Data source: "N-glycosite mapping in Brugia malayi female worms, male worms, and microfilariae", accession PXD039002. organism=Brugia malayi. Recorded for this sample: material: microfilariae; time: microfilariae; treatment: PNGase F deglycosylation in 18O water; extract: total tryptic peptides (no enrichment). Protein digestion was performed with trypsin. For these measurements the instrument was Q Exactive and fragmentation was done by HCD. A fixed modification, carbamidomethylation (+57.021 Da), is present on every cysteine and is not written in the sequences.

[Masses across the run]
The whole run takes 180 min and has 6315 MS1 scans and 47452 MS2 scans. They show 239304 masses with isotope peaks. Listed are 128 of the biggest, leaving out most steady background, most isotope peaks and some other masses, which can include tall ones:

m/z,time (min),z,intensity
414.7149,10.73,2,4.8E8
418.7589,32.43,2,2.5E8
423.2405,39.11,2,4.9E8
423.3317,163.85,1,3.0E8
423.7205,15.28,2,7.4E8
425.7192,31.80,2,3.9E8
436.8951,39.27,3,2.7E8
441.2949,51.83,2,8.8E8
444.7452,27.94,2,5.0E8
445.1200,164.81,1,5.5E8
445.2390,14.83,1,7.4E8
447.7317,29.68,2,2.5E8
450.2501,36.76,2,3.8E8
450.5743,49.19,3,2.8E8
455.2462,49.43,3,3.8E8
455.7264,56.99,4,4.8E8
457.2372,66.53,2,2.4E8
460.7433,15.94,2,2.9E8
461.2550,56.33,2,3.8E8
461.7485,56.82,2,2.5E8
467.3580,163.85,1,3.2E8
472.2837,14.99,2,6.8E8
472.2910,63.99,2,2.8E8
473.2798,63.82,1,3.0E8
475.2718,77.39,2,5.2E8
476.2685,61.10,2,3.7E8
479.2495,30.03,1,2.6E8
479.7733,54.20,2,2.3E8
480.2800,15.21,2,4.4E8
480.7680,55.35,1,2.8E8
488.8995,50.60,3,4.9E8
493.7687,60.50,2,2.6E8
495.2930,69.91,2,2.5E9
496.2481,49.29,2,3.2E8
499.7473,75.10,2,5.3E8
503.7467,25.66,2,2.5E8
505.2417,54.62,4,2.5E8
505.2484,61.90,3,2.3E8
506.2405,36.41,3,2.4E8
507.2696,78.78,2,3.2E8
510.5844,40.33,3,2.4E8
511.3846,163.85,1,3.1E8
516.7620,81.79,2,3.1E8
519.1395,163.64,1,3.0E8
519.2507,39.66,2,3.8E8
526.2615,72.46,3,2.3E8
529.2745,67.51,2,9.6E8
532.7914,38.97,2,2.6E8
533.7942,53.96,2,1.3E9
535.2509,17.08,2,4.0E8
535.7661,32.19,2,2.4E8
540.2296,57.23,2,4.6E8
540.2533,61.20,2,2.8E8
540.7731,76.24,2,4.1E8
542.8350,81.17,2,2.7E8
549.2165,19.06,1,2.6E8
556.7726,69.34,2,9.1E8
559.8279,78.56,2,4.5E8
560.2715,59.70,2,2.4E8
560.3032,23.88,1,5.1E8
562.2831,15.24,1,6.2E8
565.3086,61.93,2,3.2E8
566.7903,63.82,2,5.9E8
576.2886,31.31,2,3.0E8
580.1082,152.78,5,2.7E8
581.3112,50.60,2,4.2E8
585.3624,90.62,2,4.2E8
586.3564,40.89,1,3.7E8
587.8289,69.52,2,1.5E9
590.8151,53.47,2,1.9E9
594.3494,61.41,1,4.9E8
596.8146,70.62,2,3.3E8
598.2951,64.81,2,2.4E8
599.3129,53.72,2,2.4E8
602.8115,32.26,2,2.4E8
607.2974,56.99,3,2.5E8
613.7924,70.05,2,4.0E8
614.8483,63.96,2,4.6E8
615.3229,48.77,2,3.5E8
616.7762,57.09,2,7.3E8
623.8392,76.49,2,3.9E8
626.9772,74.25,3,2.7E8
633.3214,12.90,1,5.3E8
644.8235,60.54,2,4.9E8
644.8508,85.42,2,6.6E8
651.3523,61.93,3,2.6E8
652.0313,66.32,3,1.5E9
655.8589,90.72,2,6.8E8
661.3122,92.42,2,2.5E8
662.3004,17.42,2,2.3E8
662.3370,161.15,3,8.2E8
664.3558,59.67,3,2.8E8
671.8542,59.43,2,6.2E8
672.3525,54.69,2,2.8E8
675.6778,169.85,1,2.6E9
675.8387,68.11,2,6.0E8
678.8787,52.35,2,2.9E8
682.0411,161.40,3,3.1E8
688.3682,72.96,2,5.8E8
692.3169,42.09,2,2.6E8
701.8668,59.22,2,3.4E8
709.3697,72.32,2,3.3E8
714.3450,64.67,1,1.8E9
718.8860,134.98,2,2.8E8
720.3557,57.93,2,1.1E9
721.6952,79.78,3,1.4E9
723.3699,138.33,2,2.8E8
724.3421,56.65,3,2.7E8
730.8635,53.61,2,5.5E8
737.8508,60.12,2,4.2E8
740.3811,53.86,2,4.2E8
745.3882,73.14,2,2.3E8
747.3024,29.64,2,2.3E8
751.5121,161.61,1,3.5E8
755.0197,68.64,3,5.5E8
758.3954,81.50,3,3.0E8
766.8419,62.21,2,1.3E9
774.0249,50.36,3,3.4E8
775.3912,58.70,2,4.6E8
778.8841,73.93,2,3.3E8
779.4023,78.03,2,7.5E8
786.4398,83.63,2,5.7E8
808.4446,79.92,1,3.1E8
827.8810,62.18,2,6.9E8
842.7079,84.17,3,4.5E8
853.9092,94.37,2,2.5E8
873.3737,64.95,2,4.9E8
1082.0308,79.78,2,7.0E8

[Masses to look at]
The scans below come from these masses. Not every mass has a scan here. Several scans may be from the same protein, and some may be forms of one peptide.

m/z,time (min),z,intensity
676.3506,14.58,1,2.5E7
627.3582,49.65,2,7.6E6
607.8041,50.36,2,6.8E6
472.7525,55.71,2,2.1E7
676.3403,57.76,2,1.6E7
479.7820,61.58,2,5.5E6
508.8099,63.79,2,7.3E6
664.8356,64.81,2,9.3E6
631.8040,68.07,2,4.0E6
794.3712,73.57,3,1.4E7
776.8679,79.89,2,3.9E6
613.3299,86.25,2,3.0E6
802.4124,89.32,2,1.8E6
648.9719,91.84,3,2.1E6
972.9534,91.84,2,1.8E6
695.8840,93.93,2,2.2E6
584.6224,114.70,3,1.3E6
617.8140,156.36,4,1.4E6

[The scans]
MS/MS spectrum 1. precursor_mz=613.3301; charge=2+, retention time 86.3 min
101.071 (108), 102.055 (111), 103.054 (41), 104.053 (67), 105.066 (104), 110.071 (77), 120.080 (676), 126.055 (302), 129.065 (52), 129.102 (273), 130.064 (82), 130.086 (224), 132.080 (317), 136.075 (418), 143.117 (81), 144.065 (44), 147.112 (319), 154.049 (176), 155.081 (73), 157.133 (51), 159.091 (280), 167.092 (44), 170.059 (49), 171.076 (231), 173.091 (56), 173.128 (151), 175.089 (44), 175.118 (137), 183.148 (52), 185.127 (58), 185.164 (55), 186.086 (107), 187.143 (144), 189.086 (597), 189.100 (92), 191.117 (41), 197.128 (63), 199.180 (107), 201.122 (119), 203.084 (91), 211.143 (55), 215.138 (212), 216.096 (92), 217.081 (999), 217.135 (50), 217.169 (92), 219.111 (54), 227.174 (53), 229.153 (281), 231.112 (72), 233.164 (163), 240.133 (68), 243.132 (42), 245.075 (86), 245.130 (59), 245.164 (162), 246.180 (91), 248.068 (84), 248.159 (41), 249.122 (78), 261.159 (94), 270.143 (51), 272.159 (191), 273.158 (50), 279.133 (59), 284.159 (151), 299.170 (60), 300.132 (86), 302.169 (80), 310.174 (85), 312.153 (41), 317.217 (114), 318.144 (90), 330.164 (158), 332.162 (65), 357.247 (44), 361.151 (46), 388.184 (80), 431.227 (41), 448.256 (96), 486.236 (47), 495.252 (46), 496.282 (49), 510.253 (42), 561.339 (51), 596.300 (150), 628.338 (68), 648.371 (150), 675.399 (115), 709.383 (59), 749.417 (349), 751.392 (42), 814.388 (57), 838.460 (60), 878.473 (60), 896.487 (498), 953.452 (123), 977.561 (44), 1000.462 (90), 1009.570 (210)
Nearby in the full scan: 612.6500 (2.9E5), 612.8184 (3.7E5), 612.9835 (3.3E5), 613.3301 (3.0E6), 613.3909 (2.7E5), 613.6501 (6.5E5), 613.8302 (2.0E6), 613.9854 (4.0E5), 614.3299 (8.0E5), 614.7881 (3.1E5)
Matches: {"SEIFTSLMAVK": "confident, 99%"}
Protein: Haloacid dehalogenase-like hydrolase domain-containing protein 2 (Bm4901, A0A0H5S4Y8)
Annotated peaks:
- 102.06: imm. E
- 104.05: imm. M
- 120.08: imm. F
- 129.10: y1-H2O
- 130.09: y1-NH3
- 147.11: y1
- 189.09: a2
- 217.08: b2
- 229.15: y2-NH3
- 246.18: y2
- 302.17: a3
- 312.15: b3-H2O
- 317.22: y3
- 330.16: b3
- 332.16: SLM internal
- 431.23: y4-NH3
- 448.26: y4
- 496.28: y9-H2O²⁺
- 561.34: y5
- 648.37: y6
- 749.42: y7
- 878.47: y8-H2O
- 896.49: y8
- 1009.57: y9

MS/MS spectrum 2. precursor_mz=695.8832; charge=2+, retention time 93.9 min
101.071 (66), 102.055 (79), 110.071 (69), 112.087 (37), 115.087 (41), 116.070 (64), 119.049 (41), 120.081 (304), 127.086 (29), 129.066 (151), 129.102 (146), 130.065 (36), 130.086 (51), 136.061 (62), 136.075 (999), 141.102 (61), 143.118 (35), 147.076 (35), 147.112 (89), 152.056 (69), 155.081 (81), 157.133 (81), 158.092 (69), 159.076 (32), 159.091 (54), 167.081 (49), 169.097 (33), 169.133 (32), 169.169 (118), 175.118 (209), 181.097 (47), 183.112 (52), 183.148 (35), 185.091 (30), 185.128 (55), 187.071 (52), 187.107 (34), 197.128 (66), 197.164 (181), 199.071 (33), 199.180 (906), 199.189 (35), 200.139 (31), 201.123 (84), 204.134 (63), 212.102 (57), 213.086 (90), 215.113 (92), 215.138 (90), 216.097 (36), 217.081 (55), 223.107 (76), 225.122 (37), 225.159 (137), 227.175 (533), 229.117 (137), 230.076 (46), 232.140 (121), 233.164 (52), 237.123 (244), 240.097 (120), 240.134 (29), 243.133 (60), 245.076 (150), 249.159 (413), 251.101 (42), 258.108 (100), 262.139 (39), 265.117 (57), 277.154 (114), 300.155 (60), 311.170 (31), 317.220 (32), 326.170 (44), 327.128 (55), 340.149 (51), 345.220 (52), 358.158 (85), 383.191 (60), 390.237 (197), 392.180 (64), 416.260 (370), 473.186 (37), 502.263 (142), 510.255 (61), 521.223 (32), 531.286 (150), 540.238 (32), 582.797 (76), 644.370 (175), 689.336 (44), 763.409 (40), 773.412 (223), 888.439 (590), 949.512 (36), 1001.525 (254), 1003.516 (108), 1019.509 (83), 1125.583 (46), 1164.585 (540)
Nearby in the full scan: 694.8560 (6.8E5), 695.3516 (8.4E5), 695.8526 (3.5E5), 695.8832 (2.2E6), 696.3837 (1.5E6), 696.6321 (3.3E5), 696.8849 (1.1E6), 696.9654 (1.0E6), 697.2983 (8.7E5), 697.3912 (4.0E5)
Matches: {"IIYIDEIDAIGR": "confident, 99%"}
Protein: Bm6438 (Bm6438, A0A0H5S9C5)
Annotated peaks:
- 102.06: imm. E
- 112.09: imm. R-NH3
- 136.08: imm. Y
- 157.13: AI-CO internal
- 158.09: y1-NH3
- 159.08: DA-CO internal
- 175.12: y1
- 185.13: AI internal
- 187.07: DA internal
- 199.18: a2
- 201.12: ID-CO internal
- 215.11: y2-NH3
- 215.14: EI-CO internal
- 217.08: DE-CO internal
- 225.12: EI-H2O internal
- 227.18: b2
- 229.12: ID internal
- 232.14: y2
- 243.13: EI internal
- 245.08: DE internal
- 249.16: IY-CO internal
- 277.15: IY internal
- 300.16: IDA internal
- 340.15: IDE-H2O internal
- 345.22: y3
- 358.16: IDE internal
- 390.24: b3
- 392.18: YID internal
- 416.26: y4
- 473.19: DEID internal
- 521.22: YIDE internal
- 531.29: y5
- 582.80: y10²⁺
- 644.37: y6
- 773.41: y7
- 888.44: y8
- 1001.53: y9
- 1164.59: y10

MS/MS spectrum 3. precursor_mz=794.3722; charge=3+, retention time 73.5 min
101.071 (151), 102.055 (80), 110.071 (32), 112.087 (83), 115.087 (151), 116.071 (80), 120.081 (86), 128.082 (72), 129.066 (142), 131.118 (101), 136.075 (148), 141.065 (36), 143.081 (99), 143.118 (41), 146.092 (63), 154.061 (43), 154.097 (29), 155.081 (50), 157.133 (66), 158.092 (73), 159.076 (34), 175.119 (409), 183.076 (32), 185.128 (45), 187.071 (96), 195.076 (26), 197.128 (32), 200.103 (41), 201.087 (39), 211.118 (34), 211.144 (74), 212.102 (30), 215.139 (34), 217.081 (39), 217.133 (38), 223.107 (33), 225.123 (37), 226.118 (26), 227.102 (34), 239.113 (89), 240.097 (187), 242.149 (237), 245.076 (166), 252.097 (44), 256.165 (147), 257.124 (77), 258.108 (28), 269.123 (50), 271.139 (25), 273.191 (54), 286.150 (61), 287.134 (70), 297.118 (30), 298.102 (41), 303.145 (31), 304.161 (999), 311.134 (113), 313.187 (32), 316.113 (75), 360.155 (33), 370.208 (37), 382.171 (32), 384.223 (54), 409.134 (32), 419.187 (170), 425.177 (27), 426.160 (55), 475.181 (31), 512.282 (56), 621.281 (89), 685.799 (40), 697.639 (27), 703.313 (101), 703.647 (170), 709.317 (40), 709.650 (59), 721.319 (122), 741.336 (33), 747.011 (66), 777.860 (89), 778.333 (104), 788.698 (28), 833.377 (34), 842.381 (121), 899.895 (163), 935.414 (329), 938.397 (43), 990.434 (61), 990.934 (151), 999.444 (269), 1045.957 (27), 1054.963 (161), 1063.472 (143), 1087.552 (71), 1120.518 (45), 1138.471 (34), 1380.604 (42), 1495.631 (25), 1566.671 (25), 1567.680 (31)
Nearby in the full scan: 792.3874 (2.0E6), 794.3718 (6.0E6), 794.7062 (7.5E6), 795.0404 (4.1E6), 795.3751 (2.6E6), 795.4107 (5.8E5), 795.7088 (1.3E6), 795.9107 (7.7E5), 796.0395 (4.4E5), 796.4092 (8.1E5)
Matches: {"AAIQQADEIAEGSYRPFDDER": "confident, 99%"}
Protein: Bm9393, isoform a (Bm9393, A0A0J9XRG8)
Annotated peaks:
- 101.07: imm. Q
- 102.06: imm. E
- 112.09: imm. R-NH3
- 115.09: a2
- 120.08: imm. F
- 136.08: imm. Y
- 143.08: b2
- 157.13: AI-CO internal
- 158.09: y1-NH3
- 159.08: AD-CO internal
- 175.12: y1
- 183.08: AE-H2O internal
- 185.13: AI internal
- 187.07: AD internal
- 200.10: QA internal
- 201.09: AE internal
- 217.08: DE-CO internal
- 240.10: AEG-H2O internal
- 242.15: IQ internal
- 245.08: DE internal
- 256.17: b3
- 257.12: QQ internal
- 258.11: AEG internal
- 286.15: y2-H2O
- 287.13: y2-NH3
- 298.10: ADE-H2O internal
- 304.16: y2
- 313.19: AIQ internal
- 316.11: ADE internal
- 360.16: PFD internal
- 370.21: IQQ internal
- 384.22: b4
- 419.19: y3
- 475.18: PFDD internal
- 512.28: b5
- 621.28: y10²⁺
- 685.80: y11²⁺
- 709.32: y18³⁺
- 709.65: y18³⁺ 13C
- 721.32: y12²⁺
- 747.01: y19³⁺
- 777.86: y13²⁺
- 778.33: y6
- 788.70: p-NH3³⁺
- 833.38: y14-H2O²⁺
- 842.38: y14²⁺
- 899.90: y15²⁺
- 935.41: y16²⁺
- 990.43: y17-H2O²⁺
- 990.93: y17-NH3²⁺
- 999.44: y17²⁺
- 1054.96: y18-NH3²⁺
- 1063.47: y18²⁺

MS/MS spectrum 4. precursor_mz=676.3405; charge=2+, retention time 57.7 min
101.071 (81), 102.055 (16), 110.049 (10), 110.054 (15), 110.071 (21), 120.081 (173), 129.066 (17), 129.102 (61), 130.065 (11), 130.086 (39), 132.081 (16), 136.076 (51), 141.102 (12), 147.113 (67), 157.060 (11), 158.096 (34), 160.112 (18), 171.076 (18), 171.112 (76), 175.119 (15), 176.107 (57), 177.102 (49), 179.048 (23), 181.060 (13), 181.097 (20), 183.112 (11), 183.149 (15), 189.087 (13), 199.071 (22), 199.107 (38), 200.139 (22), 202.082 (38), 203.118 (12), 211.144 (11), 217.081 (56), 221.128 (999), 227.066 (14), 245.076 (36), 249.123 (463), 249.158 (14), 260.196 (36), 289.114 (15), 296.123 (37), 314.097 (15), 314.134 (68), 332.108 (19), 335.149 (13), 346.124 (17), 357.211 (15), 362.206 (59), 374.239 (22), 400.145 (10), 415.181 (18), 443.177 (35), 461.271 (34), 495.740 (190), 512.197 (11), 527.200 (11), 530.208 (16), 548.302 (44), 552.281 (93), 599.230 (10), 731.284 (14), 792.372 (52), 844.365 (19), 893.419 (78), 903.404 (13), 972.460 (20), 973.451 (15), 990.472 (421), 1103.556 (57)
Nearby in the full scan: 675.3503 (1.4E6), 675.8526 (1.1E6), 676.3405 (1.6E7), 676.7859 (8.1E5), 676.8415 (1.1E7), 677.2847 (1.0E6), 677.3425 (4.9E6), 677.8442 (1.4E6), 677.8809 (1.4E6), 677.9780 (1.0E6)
Matches: {"TFLPTDESSNLK": "confident, 99%"}
Protein: Bm9393, isoform a (Bm9393, A0A0J9XRG8)
Annotated peaks:
- 102.06: imm. E
- 120.08: imm. F
- 129.10: y1-H2O
- 130.09: y1-NH3
- 147.11: y1
- 171.11: PT-CO internal
- 181.10: PT-H2O internal
- 183.15: LP-CO internal
- 189.09: TD-CO internal
- 199.07: TD-H2O internal
- 199.11: PT internal
- 202.08: SN internal
- 211.14: LP internal
- 217.08: TD internal
- 221.13: a2
- 227.07: DE-H2O internal
- 245.08: DE internal
- 249.12: b2
- 260.20: y2
- 289.11: SSN internal
- 296.12: PTD-H2O internal
- 314.10: DES-H2O internal
- 314.13: PTD internal
- 332.11: DES internal
- 346.12: TDE internal
- 357.21: y3-NH3
- 362.21: b3
- 374.24: y3
- 443.18: PTDE internal
- 461.27: y4
- 495.74: y9²⁺
- 530.21: PTDES internal
- 548.30: y5
- 552.28: y10²⁺
- 792.37: y7
- 893.42: y8
- 972.46: y9-H2O
- 973.45: y9-NH3
- 990.47: y9
- 1103.56: y10

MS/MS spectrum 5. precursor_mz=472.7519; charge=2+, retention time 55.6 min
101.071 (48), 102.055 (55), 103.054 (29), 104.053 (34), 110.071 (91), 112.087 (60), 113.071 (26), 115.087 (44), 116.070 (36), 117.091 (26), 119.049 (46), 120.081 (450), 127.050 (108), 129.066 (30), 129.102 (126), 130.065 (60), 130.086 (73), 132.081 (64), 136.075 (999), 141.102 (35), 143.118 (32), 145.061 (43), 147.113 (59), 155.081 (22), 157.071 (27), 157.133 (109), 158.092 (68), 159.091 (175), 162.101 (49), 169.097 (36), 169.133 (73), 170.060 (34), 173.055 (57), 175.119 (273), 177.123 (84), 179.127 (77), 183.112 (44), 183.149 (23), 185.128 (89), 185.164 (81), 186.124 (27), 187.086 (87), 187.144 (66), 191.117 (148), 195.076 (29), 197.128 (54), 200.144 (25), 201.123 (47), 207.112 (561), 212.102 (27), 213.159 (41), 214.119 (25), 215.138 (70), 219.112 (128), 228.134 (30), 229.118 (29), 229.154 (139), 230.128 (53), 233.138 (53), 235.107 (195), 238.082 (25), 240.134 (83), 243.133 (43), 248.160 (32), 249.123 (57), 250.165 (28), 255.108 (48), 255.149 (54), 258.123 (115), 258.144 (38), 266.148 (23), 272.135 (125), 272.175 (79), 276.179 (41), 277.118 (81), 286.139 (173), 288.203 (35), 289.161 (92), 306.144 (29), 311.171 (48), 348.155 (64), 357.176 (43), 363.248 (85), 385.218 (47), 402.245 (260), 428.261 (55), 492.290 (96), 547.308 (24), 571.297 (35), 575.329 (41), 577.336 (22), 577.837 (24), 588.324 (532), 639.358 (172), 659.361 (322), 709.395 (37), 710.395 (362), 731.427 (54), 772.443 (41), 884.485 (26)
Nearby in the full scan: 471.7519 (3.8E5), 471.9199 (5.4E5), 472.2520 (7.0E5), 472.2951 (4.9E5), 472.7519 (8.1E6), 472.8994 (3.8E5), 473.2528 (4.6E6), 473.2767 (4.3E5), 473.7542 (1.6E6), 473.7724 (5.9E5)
Matches: {"GDLAWINR": "confident, 99%"}
Protein: Bm9393, isoform a (Bm9393, A0A0J9XRG8)
Annotated peaks:
- 112.09: imm. R-NH3
- 145.06: a2
- 158.09: y1-NH3
- 159.09: imm. W
- 173.06: b2
- 175.12: y1
- 258.14: a3
- 272.14: y2-NH3
- 286.14: b3
- 289.16: y2
- 357.18: b4
- 385.22: y3-NH3
- 402.25: y3
- 571.30: y4-NH3
- 588.32: y4
- 659.36: y5
- 772.44: y6

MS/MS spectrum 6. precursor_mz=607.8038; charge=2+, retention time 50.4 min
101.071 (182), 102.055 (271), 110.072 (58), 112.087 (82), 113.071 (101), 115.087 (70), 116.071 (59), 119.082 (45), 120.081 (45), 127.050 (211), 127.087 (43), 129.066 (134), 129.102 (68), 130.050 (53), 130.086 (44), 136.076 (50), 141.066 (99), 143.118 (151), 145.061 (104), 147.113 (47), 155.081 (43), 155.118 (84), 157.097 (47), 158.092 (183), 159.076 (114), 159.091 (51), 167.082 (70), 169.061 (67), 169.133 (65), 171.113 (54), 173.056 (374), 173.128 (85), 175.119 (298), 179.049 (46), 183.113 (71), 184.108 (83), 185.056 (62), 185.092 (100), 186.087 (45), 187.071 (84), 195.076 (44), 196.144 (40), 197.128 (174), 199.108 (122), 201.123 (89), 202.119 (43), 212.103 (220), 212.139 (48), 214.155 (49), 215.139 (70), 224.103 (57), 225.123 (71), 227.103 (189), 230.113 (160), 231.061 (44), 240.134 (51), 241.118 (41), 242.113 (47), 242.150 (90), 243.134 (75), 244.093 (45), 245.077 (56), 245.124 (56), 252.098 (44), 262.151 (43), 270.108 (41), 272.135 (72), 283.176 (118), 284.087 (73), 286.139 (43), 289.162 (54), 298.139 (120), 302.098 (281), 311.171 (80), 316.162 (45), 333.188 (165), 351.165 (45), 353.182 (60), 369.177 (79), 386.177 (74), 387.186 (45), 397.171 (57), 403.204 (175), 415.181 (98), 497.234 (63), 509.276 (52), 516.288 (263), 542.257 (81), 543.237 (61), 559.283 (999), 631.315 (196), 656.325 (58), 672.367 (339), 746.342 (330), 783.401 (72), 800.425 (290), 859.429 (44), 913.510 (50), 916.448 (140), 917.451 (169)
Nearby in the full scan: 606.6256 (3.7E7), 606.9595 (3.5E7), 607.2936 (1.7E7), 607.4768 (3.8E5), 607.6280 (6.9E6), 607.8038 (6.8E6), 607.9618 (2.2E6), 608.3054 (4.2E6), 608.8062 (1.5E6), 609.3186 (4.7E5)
Matches: {"GDELQIPEASR": "confident, 99%"}
Protein: Haloacid dehalogenase-like hydrolase domain-containing protein 2 (Bm4901, A0A0H5S4Y8)
Annotated peaks:
- 101.07: imm. Q
- 102.06: imm. E
- 112.09: imm. R-NH3
- 145.06: a2
- 158.09: y1-NH3
- 173.06: b2
- 175.12: y1
- 245.12: y2-NH3
- 262.15: y2
- 284.09: b3-H2O
- 298.14: PEA internal
- 302.10: b3
- 316.16: y3-NH3
- 333.19: y3
- 387.19: a4
- 397.17: b4-H2O
- 415.18: b4
- 542.26: y5-NH3
- 543.24: b5
- 559.28: y5
- 656.33: b6
- 672.37: y6
- 783.40: y7-NH3
- 800.43: y7
- 913.51: y8

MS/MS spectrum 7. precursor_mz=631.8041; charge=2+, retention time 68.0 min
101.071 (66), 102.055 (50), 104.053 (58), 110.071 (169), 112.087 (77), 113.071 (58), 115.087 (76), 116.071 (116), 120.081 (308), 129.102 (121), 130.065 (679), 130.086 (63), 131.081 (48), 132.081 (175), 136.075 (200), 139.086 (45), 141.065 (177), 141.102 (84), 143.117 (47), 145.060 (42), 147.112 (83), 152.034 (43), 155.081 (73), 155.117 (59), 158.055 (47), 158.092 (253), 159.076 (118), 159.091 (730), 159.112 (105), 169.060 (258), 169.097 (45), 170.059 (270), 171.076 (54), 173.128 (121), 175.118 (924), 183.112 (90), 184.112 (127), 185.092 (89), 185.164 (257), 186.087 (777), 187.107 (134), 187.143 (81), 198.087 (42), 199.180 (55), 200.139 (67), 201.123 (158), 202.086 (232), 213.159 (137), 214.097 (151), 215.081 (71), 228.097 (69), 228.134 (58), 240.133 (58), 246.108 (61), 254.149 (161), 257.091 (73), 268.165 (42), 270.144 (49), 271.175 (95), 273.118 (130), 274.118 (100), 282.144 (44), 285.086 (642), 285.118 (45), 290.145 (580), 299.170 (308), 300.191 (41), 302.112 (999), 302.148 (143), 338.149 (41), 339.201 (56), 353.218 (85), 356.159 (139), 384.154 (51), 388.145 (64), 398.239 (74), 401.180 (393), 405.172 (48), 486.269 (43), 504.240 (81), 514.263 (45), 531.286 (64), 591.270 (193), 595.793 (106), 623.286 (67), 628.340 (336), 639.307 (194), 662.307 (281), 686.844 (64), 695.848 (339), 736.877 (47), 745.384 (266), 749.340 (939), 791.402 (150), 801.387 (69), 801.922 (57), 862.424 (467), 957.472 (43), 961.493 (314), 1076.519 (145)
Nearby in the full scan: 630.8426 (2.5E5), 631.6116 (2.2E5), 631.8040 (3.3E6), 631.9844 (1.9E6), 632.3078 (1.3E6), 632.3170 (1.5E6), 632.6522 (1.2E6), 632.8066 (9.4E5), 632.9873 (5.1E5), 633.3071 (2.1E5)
Matches: {"WDVISASVDDR": "confident, 99%"}
Protein: Glutamate--cysteine ligase (bma-gcs-1, A0A158T1F1)
Annotated peaks:
- 112.09: imm. R-NH3
- 158.09: y1-NH3
- 159.09: imm. W
- 175.12: y1
- 228.10: SAS-H2O internal
- 246.11: SAS internal
- 273.12: y2-NH3
- 274.12: a2
- 290.15: y2
- 300.19: VIS internal
- 302.11: b2
- 388.15: y3-NH3
- 401.18: b3
- 405.17: y3
- 486.27: a4
- 504.24: y4
- 514.26: b4
- 591.27: y5
- 623.29: p-NH3²⁺
- 662.31: y6
- 749.34: y7
- 862.42: y8
- 961.49: y9
- 1076.52: y10

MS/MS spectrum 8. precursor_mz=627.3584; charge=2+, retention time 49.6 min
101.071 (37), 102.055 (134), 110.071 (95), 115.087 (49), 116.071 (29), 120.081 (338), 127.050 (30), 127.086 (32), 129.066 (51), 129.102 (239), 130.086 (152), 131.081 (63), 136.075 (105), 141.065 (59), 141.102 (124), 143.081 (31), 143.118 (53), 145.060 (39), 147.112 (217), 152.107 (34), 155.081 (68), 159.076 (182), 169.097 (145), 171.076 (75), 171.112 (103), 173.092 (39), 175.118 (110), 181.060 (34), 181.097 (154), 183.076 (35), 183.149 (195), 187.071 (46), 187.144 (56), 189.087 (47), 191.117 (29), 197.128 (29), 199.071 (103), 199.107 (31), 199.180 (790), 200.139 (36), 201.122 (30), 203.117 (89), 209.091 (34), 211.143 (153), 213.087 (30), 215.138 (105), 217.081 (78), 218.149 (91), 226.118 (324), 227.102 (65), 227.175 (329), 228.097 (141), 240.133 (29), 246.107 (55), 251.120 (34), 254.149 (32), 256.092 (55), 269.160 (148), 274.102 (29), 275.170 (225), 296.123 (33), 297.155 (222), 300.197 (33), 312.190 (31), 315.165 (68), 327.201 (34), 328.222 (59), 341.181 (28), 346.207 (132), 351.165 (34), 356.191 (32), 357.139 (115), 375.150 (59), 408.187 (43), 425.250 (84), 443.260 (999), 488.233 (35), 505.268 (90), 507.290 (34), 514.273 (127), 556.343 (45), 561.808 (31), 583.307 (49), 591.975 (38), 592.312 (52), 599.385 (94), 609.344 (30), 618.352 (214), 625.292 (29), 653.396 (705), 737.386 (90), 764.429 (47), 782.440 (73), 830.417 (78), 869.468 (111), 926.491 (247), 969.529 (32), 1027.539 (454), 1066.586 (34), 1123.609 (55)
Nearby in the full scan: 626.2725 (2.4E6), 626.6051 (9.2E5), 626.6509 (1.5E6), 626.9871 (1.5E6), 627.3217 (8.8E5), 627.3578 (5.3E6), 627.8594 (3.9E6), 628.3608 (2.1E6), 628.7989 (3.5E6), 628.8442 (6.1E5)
Matches: {"LLTGSEPLPAGAK": "confident, 99%"}
Protein: Bm9393, isoform a (Bm9393, A0A0J9XRG8)
Annotated peaks:
- 101.07: AG-CO internal
- 102.06: imm. E
- 127.05: GS-H2O internal
- 129.07: AG internal
- 129.10: y1-H2O
- 130.09: y1-NH3
- 131.08: TG-CO internal
- 141.07: TG-H2O internal
- 141.10: PA-CO internal
- 145.06: GS internal
- 147.11: y1
- 159.08: TG internal
- 169.10: PA internal
- 183.15: PL-CO internal
- 187.14: LT-CO internal
- 189.09: SE-CO internal
- 197.13: LT-H2O internal
- 199.07: SE-H2O internal
- 199.11: EP-CO internal
- 199.18: a2
- 200.14: y2-H2O
- 201.12: y2-NH3
- 209.09: EP-H2O internal
- 211.14: PL internal
- 215.14: LT internal
- 217.08: SE internal
- 218.15: y2
- 226.12: PAG internal
- 227.10: EP internal
- 227.18: b2
- 228.10: TGS-H2O internal
- 246.11: TGS internal
- 256.09: GSE-H2O internal
- 274.10: GSE internal
- 275.17: y3
- 297.16: PAGA internal
- 327.20: y7²⁺
- 328.22: b3
- 346.21: y4
- 375.15: TGSE internal
- 443.26: y5
- 505.27: y11-H2O²⁺
- 507.29: PLPAGA internal
- 514.27: y11²⁺
- 556.34: y6
- 561.81: y12-H2O²⁺
- 583.31: b6-H2O
- 618.35: p-H2O²⁺
- 653.40: y7
- 764.43: y8-H2O
- 782.44: y8
- 869.47: y9
- 926.49: y10
- 1027.54: y11

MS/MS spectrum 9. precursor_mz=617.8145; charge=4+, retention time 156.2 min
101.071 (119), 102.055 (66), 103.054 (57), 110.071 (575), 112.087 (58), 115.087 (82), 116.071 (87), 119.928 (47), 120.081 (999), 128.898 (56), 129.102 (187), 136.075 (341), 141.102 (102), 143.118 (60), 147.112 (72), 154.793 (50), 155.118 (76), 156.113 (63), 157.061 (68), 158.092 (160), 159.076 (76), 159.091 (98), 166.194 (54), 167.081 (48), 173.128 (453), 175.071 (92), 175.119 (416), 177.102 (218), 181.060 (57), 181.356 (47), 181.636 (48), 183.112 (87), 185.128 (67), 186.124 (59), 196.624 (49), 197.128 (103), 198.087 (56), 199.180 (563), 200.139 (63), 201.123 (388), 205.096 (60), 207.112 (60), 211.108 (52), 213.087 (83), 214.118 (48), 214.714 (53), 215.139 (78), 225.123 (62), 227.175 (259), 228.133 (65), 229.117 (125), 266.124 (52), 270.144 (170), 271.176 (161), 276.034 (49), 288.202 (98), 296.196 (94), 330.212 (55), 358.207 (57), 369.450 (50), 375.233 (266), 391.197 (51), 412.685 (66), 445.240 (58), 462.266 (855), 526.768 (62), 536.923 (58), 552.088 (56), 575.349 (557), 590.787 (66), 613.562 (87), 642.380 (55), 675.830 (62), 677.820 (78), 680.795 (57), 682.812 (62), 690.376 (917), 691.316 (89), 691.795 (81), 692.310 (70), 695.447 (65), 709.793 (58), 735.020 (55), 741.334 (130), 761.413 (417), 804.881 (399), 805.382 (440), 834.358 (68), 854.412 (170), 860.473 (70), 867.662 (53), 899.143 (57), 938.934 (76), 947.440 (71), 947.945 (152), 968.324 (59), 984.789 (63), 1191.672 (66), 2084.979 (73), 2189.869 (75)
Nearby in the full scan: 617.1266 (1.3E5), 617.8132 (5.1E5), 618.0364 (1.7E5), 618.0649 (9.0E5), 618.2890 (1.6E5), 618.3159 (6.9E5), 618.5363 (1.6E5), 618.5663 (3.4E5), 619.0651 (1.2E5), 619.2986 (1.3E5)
Matches: unassigned

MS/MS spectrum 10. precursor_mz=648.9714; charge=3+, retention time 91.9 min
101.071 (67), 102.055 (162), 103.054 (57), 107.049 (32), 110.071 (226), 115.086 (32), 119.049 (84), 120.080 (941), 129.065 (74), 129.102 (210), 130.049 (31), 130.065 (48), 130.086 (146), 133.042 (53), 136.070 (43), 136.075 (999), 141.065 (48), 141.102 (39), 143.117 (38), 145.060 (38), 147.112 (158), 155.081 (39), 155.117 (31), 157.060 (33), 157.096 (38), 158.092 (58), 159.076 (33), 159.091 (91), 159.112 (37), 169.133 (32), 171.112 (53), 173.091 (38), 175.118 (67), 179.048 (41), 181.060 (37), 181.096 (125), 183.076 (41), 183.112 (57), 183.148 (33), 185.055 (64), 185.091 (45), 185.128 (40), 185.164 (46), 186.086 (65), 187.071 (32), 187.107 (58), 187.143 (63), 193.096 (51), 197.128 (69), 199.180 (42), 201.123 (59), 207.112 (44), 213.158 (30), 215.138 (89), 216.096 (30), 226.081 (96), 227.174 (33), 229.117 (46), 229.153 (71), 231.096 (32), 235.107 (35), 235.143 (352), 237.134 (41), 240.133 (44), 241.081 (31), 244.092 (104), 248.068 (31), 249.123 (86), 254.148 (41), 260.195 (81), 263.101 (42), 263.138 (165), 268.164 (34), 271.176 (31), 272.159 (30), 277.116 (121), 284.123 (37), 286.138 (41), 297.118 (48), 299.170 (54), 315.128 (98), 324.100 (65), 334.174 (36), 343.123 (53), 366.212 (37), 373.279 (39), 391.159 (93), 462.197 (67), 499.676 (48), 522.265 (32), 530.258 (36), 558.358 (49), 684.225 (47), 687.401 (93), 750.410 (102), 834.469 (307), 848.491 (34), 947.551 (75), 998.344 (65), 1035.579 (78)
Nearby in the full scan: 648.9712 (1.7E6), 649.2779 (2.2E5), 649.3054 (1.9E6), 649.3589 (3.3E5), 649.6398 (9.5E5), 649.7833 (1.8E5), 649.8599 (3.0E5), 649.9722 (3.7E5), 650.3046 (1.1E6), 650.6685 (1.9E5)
Matches: {"YCSGSEANEIFENALLK": "confident, 99%"}
Protein: Bm9393, isoform a (Bm9393, A0A0J9XRG8)
Annotated peaks:
- 102.06: imm. E
- 120.08: imm. F
- 129.10: y1-H2O
- 130.09: y1-NH3
- 133.04: imm. C(cam)
- 136.08: imm. Y
- 147.11: y1
- 187.14: y3²⁺
- 260.20: y2
- 297.12: EAN-H2O internal
- 299.17: NAL internal
- 315.13: EAN internal
- 324.10: b2
- 373.28: y3
- 391.16: FEN internal
- 462.20: FENA internal
- 558.36: y5
- 684.23: b6
- 687.40: y6
- 834.47: y7
- 947.55: y8
- 998.34: b9

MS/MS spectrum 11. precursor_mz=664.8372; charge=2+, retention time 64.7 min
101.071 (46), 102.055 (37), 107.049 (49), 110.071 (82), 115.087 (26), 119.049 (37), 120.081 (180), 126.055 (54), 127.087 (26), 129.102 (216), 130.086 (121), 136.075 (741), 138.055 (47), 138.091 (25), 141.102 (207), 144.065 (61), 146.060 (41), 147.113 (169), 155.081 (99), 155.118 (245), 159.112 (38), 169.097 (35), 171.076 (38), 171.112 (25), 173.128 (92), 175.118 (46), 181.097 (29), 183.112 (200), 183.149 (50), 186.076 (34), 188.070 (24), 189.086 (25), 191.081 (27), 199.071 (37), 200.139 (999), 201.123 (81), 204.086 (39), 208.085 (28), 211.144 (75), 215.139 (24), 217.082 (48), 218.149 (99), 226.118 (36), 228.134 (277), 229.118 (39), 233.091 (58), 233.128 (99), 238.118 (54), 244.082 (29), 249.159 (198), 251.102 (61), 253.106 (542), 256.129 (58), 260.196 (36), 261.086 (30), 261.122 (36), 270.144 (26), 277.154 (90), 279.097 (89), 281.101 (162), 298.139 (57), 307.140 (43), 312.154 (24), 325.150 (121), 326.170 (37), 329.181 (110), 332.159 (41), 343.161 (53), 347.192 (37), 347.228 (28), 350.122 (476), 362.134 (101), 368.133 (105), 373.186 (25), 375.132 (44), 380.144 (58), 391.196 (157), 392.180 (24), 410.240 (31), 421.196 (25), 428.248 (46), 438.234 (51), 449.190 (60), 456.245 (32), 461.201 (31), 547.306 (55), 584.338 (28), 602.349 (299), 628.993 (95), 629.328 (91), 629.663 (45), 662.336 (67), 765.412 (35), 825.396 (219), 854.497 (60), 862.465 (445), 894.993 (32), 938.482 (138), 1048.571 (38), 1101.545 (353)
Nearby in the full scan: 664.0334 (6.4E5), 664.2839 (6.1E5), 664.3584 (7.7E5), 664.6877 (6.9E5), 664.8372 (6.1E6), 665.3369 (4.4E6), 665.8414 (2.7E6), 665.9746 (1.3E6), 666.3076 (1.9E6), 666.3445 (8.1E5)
Matches: {"NIYLYDTVEAK": "confident, 99%"}
Protein: Bm9393, isoform a (Bm9393, A0A0J9XRG8)
Annotated peaks:
- 102.06: imm. E
- 129.10: y1-H2O
- 130.09: y1-NH3
- 136.08: imm. Y
- 147.11: y1
- 200.14: a2
- 201.12: y2-NH3
- 218.15: y2
- 228.13: b2
- 329.18: y3-H2O
- 347.19: y3
- 362.13: YDT-H2O internal
- 373.19: b3-H2O
- 380.14: YDT internal
- 391.20: b3
- 392.18: LYD internal
- 428.25: y4-H2O
- 547.31: y5
- 662.34: y6
- 825.40: y7
- 938.48: y8
- 1101.55: y9

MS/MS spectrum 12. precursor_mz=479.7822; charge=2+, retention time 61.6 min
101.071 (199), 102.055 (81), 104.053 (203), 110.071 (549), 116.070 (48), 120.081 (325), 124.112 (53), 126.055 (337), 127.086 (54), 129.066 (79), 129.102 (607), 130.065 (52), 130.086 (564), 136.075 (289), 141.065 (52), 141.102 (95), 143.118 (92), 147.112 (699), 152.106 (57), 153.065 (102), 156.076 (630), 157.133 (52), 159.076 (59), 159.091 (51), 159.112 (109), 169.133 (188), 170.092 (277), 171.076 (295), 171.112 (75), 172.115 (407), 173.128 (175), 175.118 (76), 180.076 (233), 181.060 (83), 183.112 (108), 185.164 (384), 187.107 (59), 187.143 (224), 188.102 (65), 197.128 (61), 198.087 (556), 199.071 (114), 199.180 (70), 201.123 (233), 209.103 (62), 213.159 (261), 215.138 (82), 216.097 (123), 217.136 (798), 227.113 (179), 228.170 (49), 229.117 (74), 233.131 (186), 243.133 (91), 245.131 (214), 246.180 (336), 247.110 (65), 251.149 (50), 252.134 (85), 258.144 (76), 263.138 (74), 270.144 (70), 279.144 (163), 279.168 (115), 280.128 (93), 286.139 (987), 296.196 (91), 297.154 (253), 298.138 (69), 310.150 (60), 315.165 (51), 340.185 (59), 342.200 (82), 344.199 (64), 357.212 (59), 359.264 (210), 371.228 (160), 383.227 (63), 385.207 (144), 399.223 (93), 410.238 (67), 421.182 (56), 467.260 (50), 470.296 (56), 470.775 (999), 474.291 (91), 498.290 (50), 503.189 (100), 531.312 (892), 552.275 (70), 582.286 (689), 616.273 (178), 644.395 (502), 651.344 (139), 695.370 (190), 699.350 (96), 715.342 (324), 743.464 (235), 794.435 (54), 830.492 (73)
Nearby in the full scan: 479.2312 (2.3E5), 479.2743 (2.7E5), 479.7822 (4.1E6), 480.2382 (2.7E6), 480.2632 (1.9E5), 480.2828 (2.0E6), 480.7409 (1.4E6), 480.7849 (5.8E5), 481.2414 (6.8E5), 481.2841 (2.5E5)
Matches: {"QSVLGDLVK": "confident, 99%"}
Protein: Bm9393, isoform a (Bm9393, A0A0J9XRG8)
Annotated peaks:
- 101.07: a1
- 129.10: y1-H2O
- 130.09: y1-NH3
- 147.11: y1
- 188.10: a2
- 198.09: b2-H2O
- 199.07: b2-NH3
- 216.10: b2
- 228.17: y2-H2O
- 246.18: y2
- 286.14: LGD internal
- 297.15: b3-H2O
- 298.14: b3-NH3
- 315.17: b3
- 357.21: SVLG internal
- 359.26: y3
- 385.21: VLGD internal
- 399.22: LGDL internal
- 410.24: b4-H2O
- 467.26: b5-H2O
- 470.78: p-H2O²⁺
- 474.29: y4
- 531.31: y5
- 582.29: b6-H2O
- 644.40: y6
- 695.37: b7-H2O
- 743.46: y7
- 794.44: b8-H2O
- 830.49: y8

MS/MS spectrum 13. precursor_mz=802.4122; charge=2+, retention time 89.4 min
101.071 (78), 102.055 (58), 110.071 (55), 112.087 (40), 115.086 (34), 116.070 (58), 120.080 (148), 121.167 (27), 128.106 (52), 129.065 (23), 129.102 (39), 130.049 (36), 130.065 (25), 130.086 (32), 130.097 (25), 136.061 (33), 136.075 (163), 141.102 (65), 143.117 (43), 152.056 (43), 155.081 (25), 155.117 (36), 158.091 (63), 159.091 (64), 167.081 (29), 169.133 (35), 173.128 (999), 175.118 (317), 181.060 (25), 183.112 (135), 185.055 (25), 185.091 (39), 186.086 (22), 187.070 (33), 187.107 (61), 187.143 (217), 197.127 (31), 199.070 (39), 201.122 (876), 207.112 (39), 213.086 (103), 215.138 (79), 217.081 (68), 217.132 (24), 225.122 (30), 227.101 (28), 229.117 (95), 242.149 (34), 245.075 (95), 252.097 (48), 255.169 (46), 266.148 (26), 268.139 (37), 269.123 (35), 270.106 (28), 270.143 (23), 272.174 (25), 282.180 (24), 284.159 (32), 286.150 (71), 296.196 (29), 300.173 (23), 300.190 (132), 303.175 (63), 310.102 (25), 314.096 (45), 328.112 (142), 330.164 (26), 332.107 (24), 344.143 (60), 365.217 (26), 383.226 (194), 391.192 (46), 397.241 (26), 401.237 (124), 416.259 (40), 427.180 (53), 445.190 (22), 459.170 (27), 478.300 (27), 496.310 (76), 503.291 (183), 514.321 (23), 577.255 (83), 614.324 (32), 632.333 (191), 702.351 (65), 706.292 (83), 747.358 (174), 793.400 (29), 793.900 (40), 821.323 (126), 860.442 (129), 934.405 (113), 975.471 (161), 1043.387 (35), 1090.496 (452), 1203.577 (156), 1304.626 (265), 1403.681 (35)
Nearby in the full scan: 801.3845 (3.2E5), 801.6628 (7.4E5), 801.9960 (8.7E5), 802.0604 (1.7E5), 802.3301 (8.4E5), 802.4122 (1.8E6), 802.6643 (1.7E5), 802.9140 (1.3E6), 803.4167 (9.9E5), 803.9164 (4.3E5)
Matches: {"SLVTIDDLDESLQR": "confident, 99%"}
Protein: Bm6438 (Bm6438, A0A0H5S9C5)
Annotated peaks:
- 101.07: imm. Q
- 102.06: imm. E
- 112.09: imm. R-NH3
- 158.09: y1-NH3
- 173.13: a2
- 175.12: y1
- 183.11: b2-H2O
- 187.14: TI-CO internal
- 197.13: TI-H2O internal
- 199.07: ES-H2O internal
- 201.12: b2
- 215.14: TI internal
- 217.08: ES internal
- 229.12: ID internal
- 242.15: LQ internal
- 245.08: DE internal
- 282.18: b3-H2O
- 286.15: y2-NH3
- 300.19: b3
- 303.18: y2
- 314.10: DES-H2O internal
- 330.16: TID internal
- 332.11: DES internal
- 344.14: IDD internal
- 383.23: b4-H2O
- 401.24: b4
- 416.26: y3
- 445.19: TIDD internal
- 459.17: DDLD internal
- 496.31: b5-H2O
- 503.29: y4
- 514.32: b5
- 614.32: y5-H2O
- 632.33: y5
- 702.35: y12²⁺
- 747.36: y6
- 793.40: p-H2O²⁺
- 793.90: p-NH3²⁺
- 860.44: y7
- 975.47: y8
- 1090.50: y9
- 1203.58: y10
- 1304.63: y11

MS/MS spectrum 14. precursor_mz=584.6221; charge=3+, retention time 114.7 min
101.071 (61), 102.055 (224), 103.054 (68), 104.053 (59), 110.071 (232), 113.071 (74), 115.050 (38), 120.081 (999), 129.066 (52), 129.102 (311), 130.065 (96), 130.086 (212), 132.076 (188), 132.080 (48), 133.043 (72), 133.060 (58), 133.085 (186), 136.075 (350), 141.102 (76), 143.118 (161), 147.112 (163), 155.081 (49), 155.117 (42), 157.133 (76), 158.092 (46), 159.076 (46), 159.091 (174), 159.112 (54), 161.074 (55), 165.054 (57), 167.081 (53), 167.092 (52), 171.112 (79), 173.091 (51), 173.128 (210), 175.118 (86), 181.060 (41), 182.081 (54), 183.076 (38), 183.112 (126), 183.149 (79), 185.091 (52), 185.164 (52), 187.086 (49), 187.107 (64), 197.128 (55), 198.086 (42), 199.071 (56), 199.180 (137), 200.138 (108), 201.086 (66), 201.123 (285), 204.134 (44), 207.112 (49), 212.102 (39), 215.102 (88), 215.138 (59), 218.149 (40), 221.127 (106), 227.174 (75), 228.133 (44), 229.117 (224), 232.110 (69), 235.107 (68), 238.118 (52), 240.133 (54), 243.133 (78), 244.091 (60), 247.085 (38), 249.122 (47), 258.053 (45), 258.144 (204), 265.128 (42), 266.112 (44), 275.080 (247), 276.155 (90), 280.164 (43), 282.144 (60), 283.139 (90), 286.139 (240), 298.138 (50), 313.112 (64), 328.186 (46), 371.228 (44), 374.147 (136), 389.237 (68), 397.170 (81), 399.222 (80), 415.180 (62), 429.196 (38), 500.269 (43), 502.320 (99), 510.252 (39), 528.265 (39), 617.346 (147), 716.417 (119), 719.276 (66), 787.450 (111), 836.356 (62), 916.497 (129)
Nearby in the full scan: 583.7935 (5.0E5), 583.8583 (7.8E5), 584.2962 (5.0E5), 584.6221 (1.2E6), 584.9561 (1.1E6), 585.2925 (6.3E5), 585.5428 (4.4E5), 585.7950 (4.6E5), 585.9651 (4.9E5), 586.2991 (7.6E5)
Matches: {"NCVESFVEAVDLIEK": "confident, 99%"}
Protein: Haloacid dehalogenase-like hydrolase domain-containing protein 2 (Bm4901, A0A0H5S4Y8)
Annotated peaks:
- 102.06: imm. E
- 120.08: imm. F
- 129.10: y1-H2O
- 130.07: y2-NH3²⁺
- 130.09: y1-NH3
- 133.04: imm. C(cam)
- 147.11: y1
- 247.09: a2
- 258.05: b2-NH3
- 258.14: y2-H2O
- 275.08: b2
- 276.16: y2
- 286.14: AVD internal
- 328.19: VDL internal
- 371.23: y3-H2O
- 374.15: b3
- 389.24: y3
- 399.22: VEAV internal
- 415.18: EAVD internal
- 502.32: y4
- 617.35: y5
- 716.42: y6
- 719.28: b6-H2O
- 787.45: y7
- 836.36: b7
- 916.50: y8

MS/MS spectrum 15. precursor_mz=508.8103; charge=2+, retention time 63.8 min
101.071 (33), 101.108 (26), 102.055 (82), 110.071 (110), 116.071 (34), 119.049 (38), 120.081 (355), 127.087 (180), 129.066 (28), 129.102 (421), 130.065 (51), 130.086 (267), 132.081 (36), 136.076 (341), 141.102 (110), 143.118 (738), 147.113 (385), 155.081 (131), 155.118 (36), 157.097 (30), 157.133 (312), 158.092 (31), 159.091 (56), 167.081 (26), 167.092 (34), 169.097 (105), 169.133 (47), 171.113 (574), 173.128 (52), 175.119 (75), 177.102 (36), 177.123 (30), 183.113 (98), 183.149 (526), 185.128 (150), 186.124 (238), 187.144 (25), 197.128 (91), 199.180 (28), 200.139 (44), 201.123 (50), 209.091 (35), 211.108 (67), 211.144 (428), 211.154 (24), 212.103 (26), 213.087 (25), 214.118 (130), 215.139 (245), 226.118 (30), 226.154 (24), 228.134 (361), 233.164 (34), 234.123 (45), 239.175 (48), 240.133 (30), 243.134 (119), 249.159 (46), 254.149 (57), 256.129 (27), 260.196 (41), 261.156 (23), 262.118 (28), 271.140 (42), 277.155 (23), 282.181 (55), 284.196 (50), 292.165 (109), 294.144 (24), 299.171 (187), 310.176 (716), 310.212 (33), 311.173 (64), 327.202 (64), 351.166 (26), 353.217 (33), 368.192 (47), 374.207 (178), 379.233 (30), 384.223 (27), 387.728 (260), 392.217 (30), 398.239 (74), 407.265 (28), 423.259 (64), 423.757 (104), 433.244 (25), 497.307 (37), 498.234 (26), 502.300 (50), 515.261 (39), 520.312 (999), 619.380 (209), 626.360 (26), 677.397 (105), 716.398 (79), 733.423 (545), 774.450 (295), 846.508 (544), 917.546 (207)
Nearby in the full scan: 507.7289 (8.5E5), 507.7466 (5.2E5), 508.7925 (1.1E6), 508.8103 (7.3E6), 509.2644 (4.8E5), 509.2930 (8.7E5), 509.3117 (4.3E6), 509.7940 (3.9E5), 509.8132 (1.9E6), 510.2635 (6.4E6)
Matches: {"VAINVPIYK": "confident, 99%"}
Protein: Glutamate--cysteine ligase (bma-gcs-1, A0A158T1F1)
Annotated peaks:
- 101.11: imm. K
- 129.10: y1-H2O
- 130.09: y1-NH3
- 136.08: imm. Y
- 143.12: a2
- 147.11: y1
- 157.13: AI-CO internal
- 169.13: VP-CO internal
- 171.11: b2
- 183.15: PI-CO internal
- 185.13: AI internal
- 186.12: NV-CO internal
- 197.13: VP internal
- 200.14: IN-CO internal
- 211.14: PI internal
- 214.12: NV internal
- 228.13: IN internal
- 249.16: IY-CO internal
- 277.16: IY internal
- 284.20: b3
- 292.17: y2-H2O
- 299.17: AIN internal
- 310.18: y2
- 310.21: VPI internal
- 311.17: NVP internal
- 327.20: INV internal
- 374.21: PIY internal
- 398.24: b4
- 423.26: y3
- 423.76: y7²⁺
- 497.31: b5
- 502.30: y4-H2O
- 520.31: y4
- 619.38: y5
- 716.40: y6-NH3
- 733.42: y6
- 846.51: y7
- 917.55: y8

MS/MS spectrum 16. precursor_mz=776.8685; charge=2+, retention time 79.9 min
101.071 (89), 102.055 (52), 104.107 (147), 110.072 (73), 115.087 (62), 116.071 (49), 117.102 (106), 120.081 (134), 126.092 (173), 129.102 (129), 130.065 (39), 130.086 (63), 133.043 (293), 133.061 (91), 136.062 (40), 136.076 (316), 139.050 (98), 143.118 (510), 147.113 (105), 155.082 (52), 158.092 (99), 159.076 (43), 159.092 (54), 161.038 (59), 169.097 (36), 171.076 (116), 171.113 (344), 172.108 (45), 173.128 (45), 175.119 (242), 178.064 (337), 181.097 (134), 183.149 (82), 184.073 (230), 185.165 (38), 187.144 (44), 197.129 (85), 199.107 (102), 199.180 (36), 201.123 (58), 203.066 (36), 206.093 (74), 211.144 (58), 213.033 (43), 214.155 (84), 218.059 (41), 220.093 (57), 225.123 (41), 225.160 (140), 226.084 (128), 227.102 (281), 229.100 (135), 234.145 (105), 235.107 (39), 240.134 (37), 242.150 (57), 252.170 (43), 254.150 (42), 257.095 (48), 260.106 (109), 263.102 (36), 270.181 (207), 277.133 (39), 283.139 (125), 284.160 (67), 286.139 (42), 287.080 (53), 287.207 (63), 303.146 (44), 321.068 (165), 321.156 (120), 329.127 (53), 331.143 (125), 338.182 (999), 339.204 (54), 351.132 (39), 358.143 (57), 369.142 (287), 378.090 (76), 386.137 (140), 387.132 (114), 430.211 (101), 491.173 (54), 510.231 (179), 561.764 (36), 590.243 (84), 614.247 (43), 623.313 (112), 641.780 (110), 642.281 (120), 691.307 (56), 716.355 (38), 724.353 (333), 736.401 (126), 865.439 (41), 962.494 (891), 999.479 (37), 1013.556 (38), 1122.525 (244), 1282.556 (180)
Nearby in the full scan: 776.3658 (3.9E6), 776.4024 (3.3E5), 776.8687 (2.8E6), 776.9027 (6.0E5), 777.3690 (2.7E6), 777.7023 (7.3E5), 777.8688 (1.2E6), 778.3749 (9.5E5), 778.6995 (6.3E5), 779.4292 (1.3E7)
Matches: {"GLVCCPELLGDYR isolated at M+1": "confident, 99%"}
Protein: Glutamate--cysteine ligase (bma-gcs-1, A0A158T1F1)
Annotated peaks:
- 102.06: imm. E
- 133.04: imm. C(cam)
- 136.08: imm. Y
- 143.12: a2
- 158.09: y1-NH3
- 171.11: b2
- 175.12: y1
- 199.11: PE-CO internal
- 227.10: PE internal
- 252.17: b3-H2O
- 260.11: VC internal
- 270.18: b3
- 286.14: LGD internal
- 321.07: CC internal
- 321.16: y2-NH3
- 338.18: y2
- 387.13: CPE internal
- 430.21: b4
- 510.23: y4
- 561.76: y9²⁺
- 590.24: b5
- 623.31: y5
- 641.78: y10²⁺
- 642.28: y10²⁺ 13C
- 736.40: y6
- 865.44: y7
- 962.49: y8
- 1122.53: y9
- 1282.56: y10

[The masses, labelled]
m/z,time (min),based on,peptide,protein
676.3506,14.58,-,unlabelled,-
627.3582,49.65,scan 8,LLTGSEPLPAGAK,"Bm9393, isoform a (A0A0J9XRG8)"
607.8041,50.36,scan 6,GDELQIPEASR,Haloacid dehalogenase-like hydrolase domain-containing protein 2 (A0A0H5S4Y8)
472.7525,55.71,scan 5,GDLAWINR,"Bm9393, isoform a (A0A0J9XRG8)"
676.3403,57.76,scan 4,TFLPTDESSNLK,"Bm9393, isoform a (A0A0J9XRG8)"
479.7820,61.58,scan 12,QSVLGDLVK,"Bm9393, isoform a (A0A0J9XRG8)"
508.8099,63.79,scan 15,VAINVPIYK,bma-gcs-1
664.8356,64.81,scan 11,NIYLYDTVEAK,"Bm9393, isoform a (A0A0J9XRG8)"
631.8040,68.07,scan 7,WDVISASVDDR,bma-gcs-1
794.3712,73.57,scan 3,AAIQQADEIAEGSYRPFDDER,"Bm9393, isoform a (A0A0J9XRG8)"
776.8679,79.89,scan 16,GLVCCPELLGDYR isolated at M+1,bma-gcs-1
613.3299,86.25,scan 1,SEIFTSLMAVK,Haloacid dehalogenase-like hydrolase domain-containing protein 2 (A0A0H5S4Y8)
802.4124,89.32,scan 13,SLVTIDDLDESLQR,Bm6438 (A0A0H5S9C5)
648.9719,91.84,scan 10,YCSGSEANEIFENALLK,"Bm9393, isoform a (A0A0J9XRG8)"
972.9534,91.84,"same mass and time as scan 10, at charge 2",YCSGSEANEIFENALLK,"Bm9393, isoform a (A0A0J9XRG8)"
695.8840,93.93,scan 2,IIYIDEIDAIGR,Bm6438 (A0A0H5S9C5)
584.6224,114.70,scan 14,NCVESFVEAVDLIEK,Haloacid dehalogenase-like hydrolase domain-containing protein 2 (A0A0H5S4Y8)
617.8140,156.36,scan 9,unlabelled,-

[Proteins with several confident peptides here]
- Scans 1, 6 and 14: 3 peptides of Haloacid dehalogenase-like hydrolase domain-containing protein 2 (Bm4901, A0A0H5S4Y8). These scans cover residues 70-80 and 233-258 of its 262 residues.
- Scans 2 and 13: 2 peptides of Bm6438 (Bm6438, A0A0H5S9C5). These scans cover residues 378-389 and 512-525 of its 747 residues.
- Scans 3, 4, 5, 8, 10, 11 and 12: 7 peptides of Bm9393, isoform a (Bm9393, A0A0J9XRG8). These scans cover residues 81-92, 105-117, 158-166, 379-386, 439-449, 460-480 and 607-623 of its 660 residues.
- Scans 7, 15 and 16: 3 peptides of Glutamate--cysteine ligase (bma-gcs-1, A0A158T1F1). These scans cover residues 205-213, 304-314 and 614-626 of its 652 residues.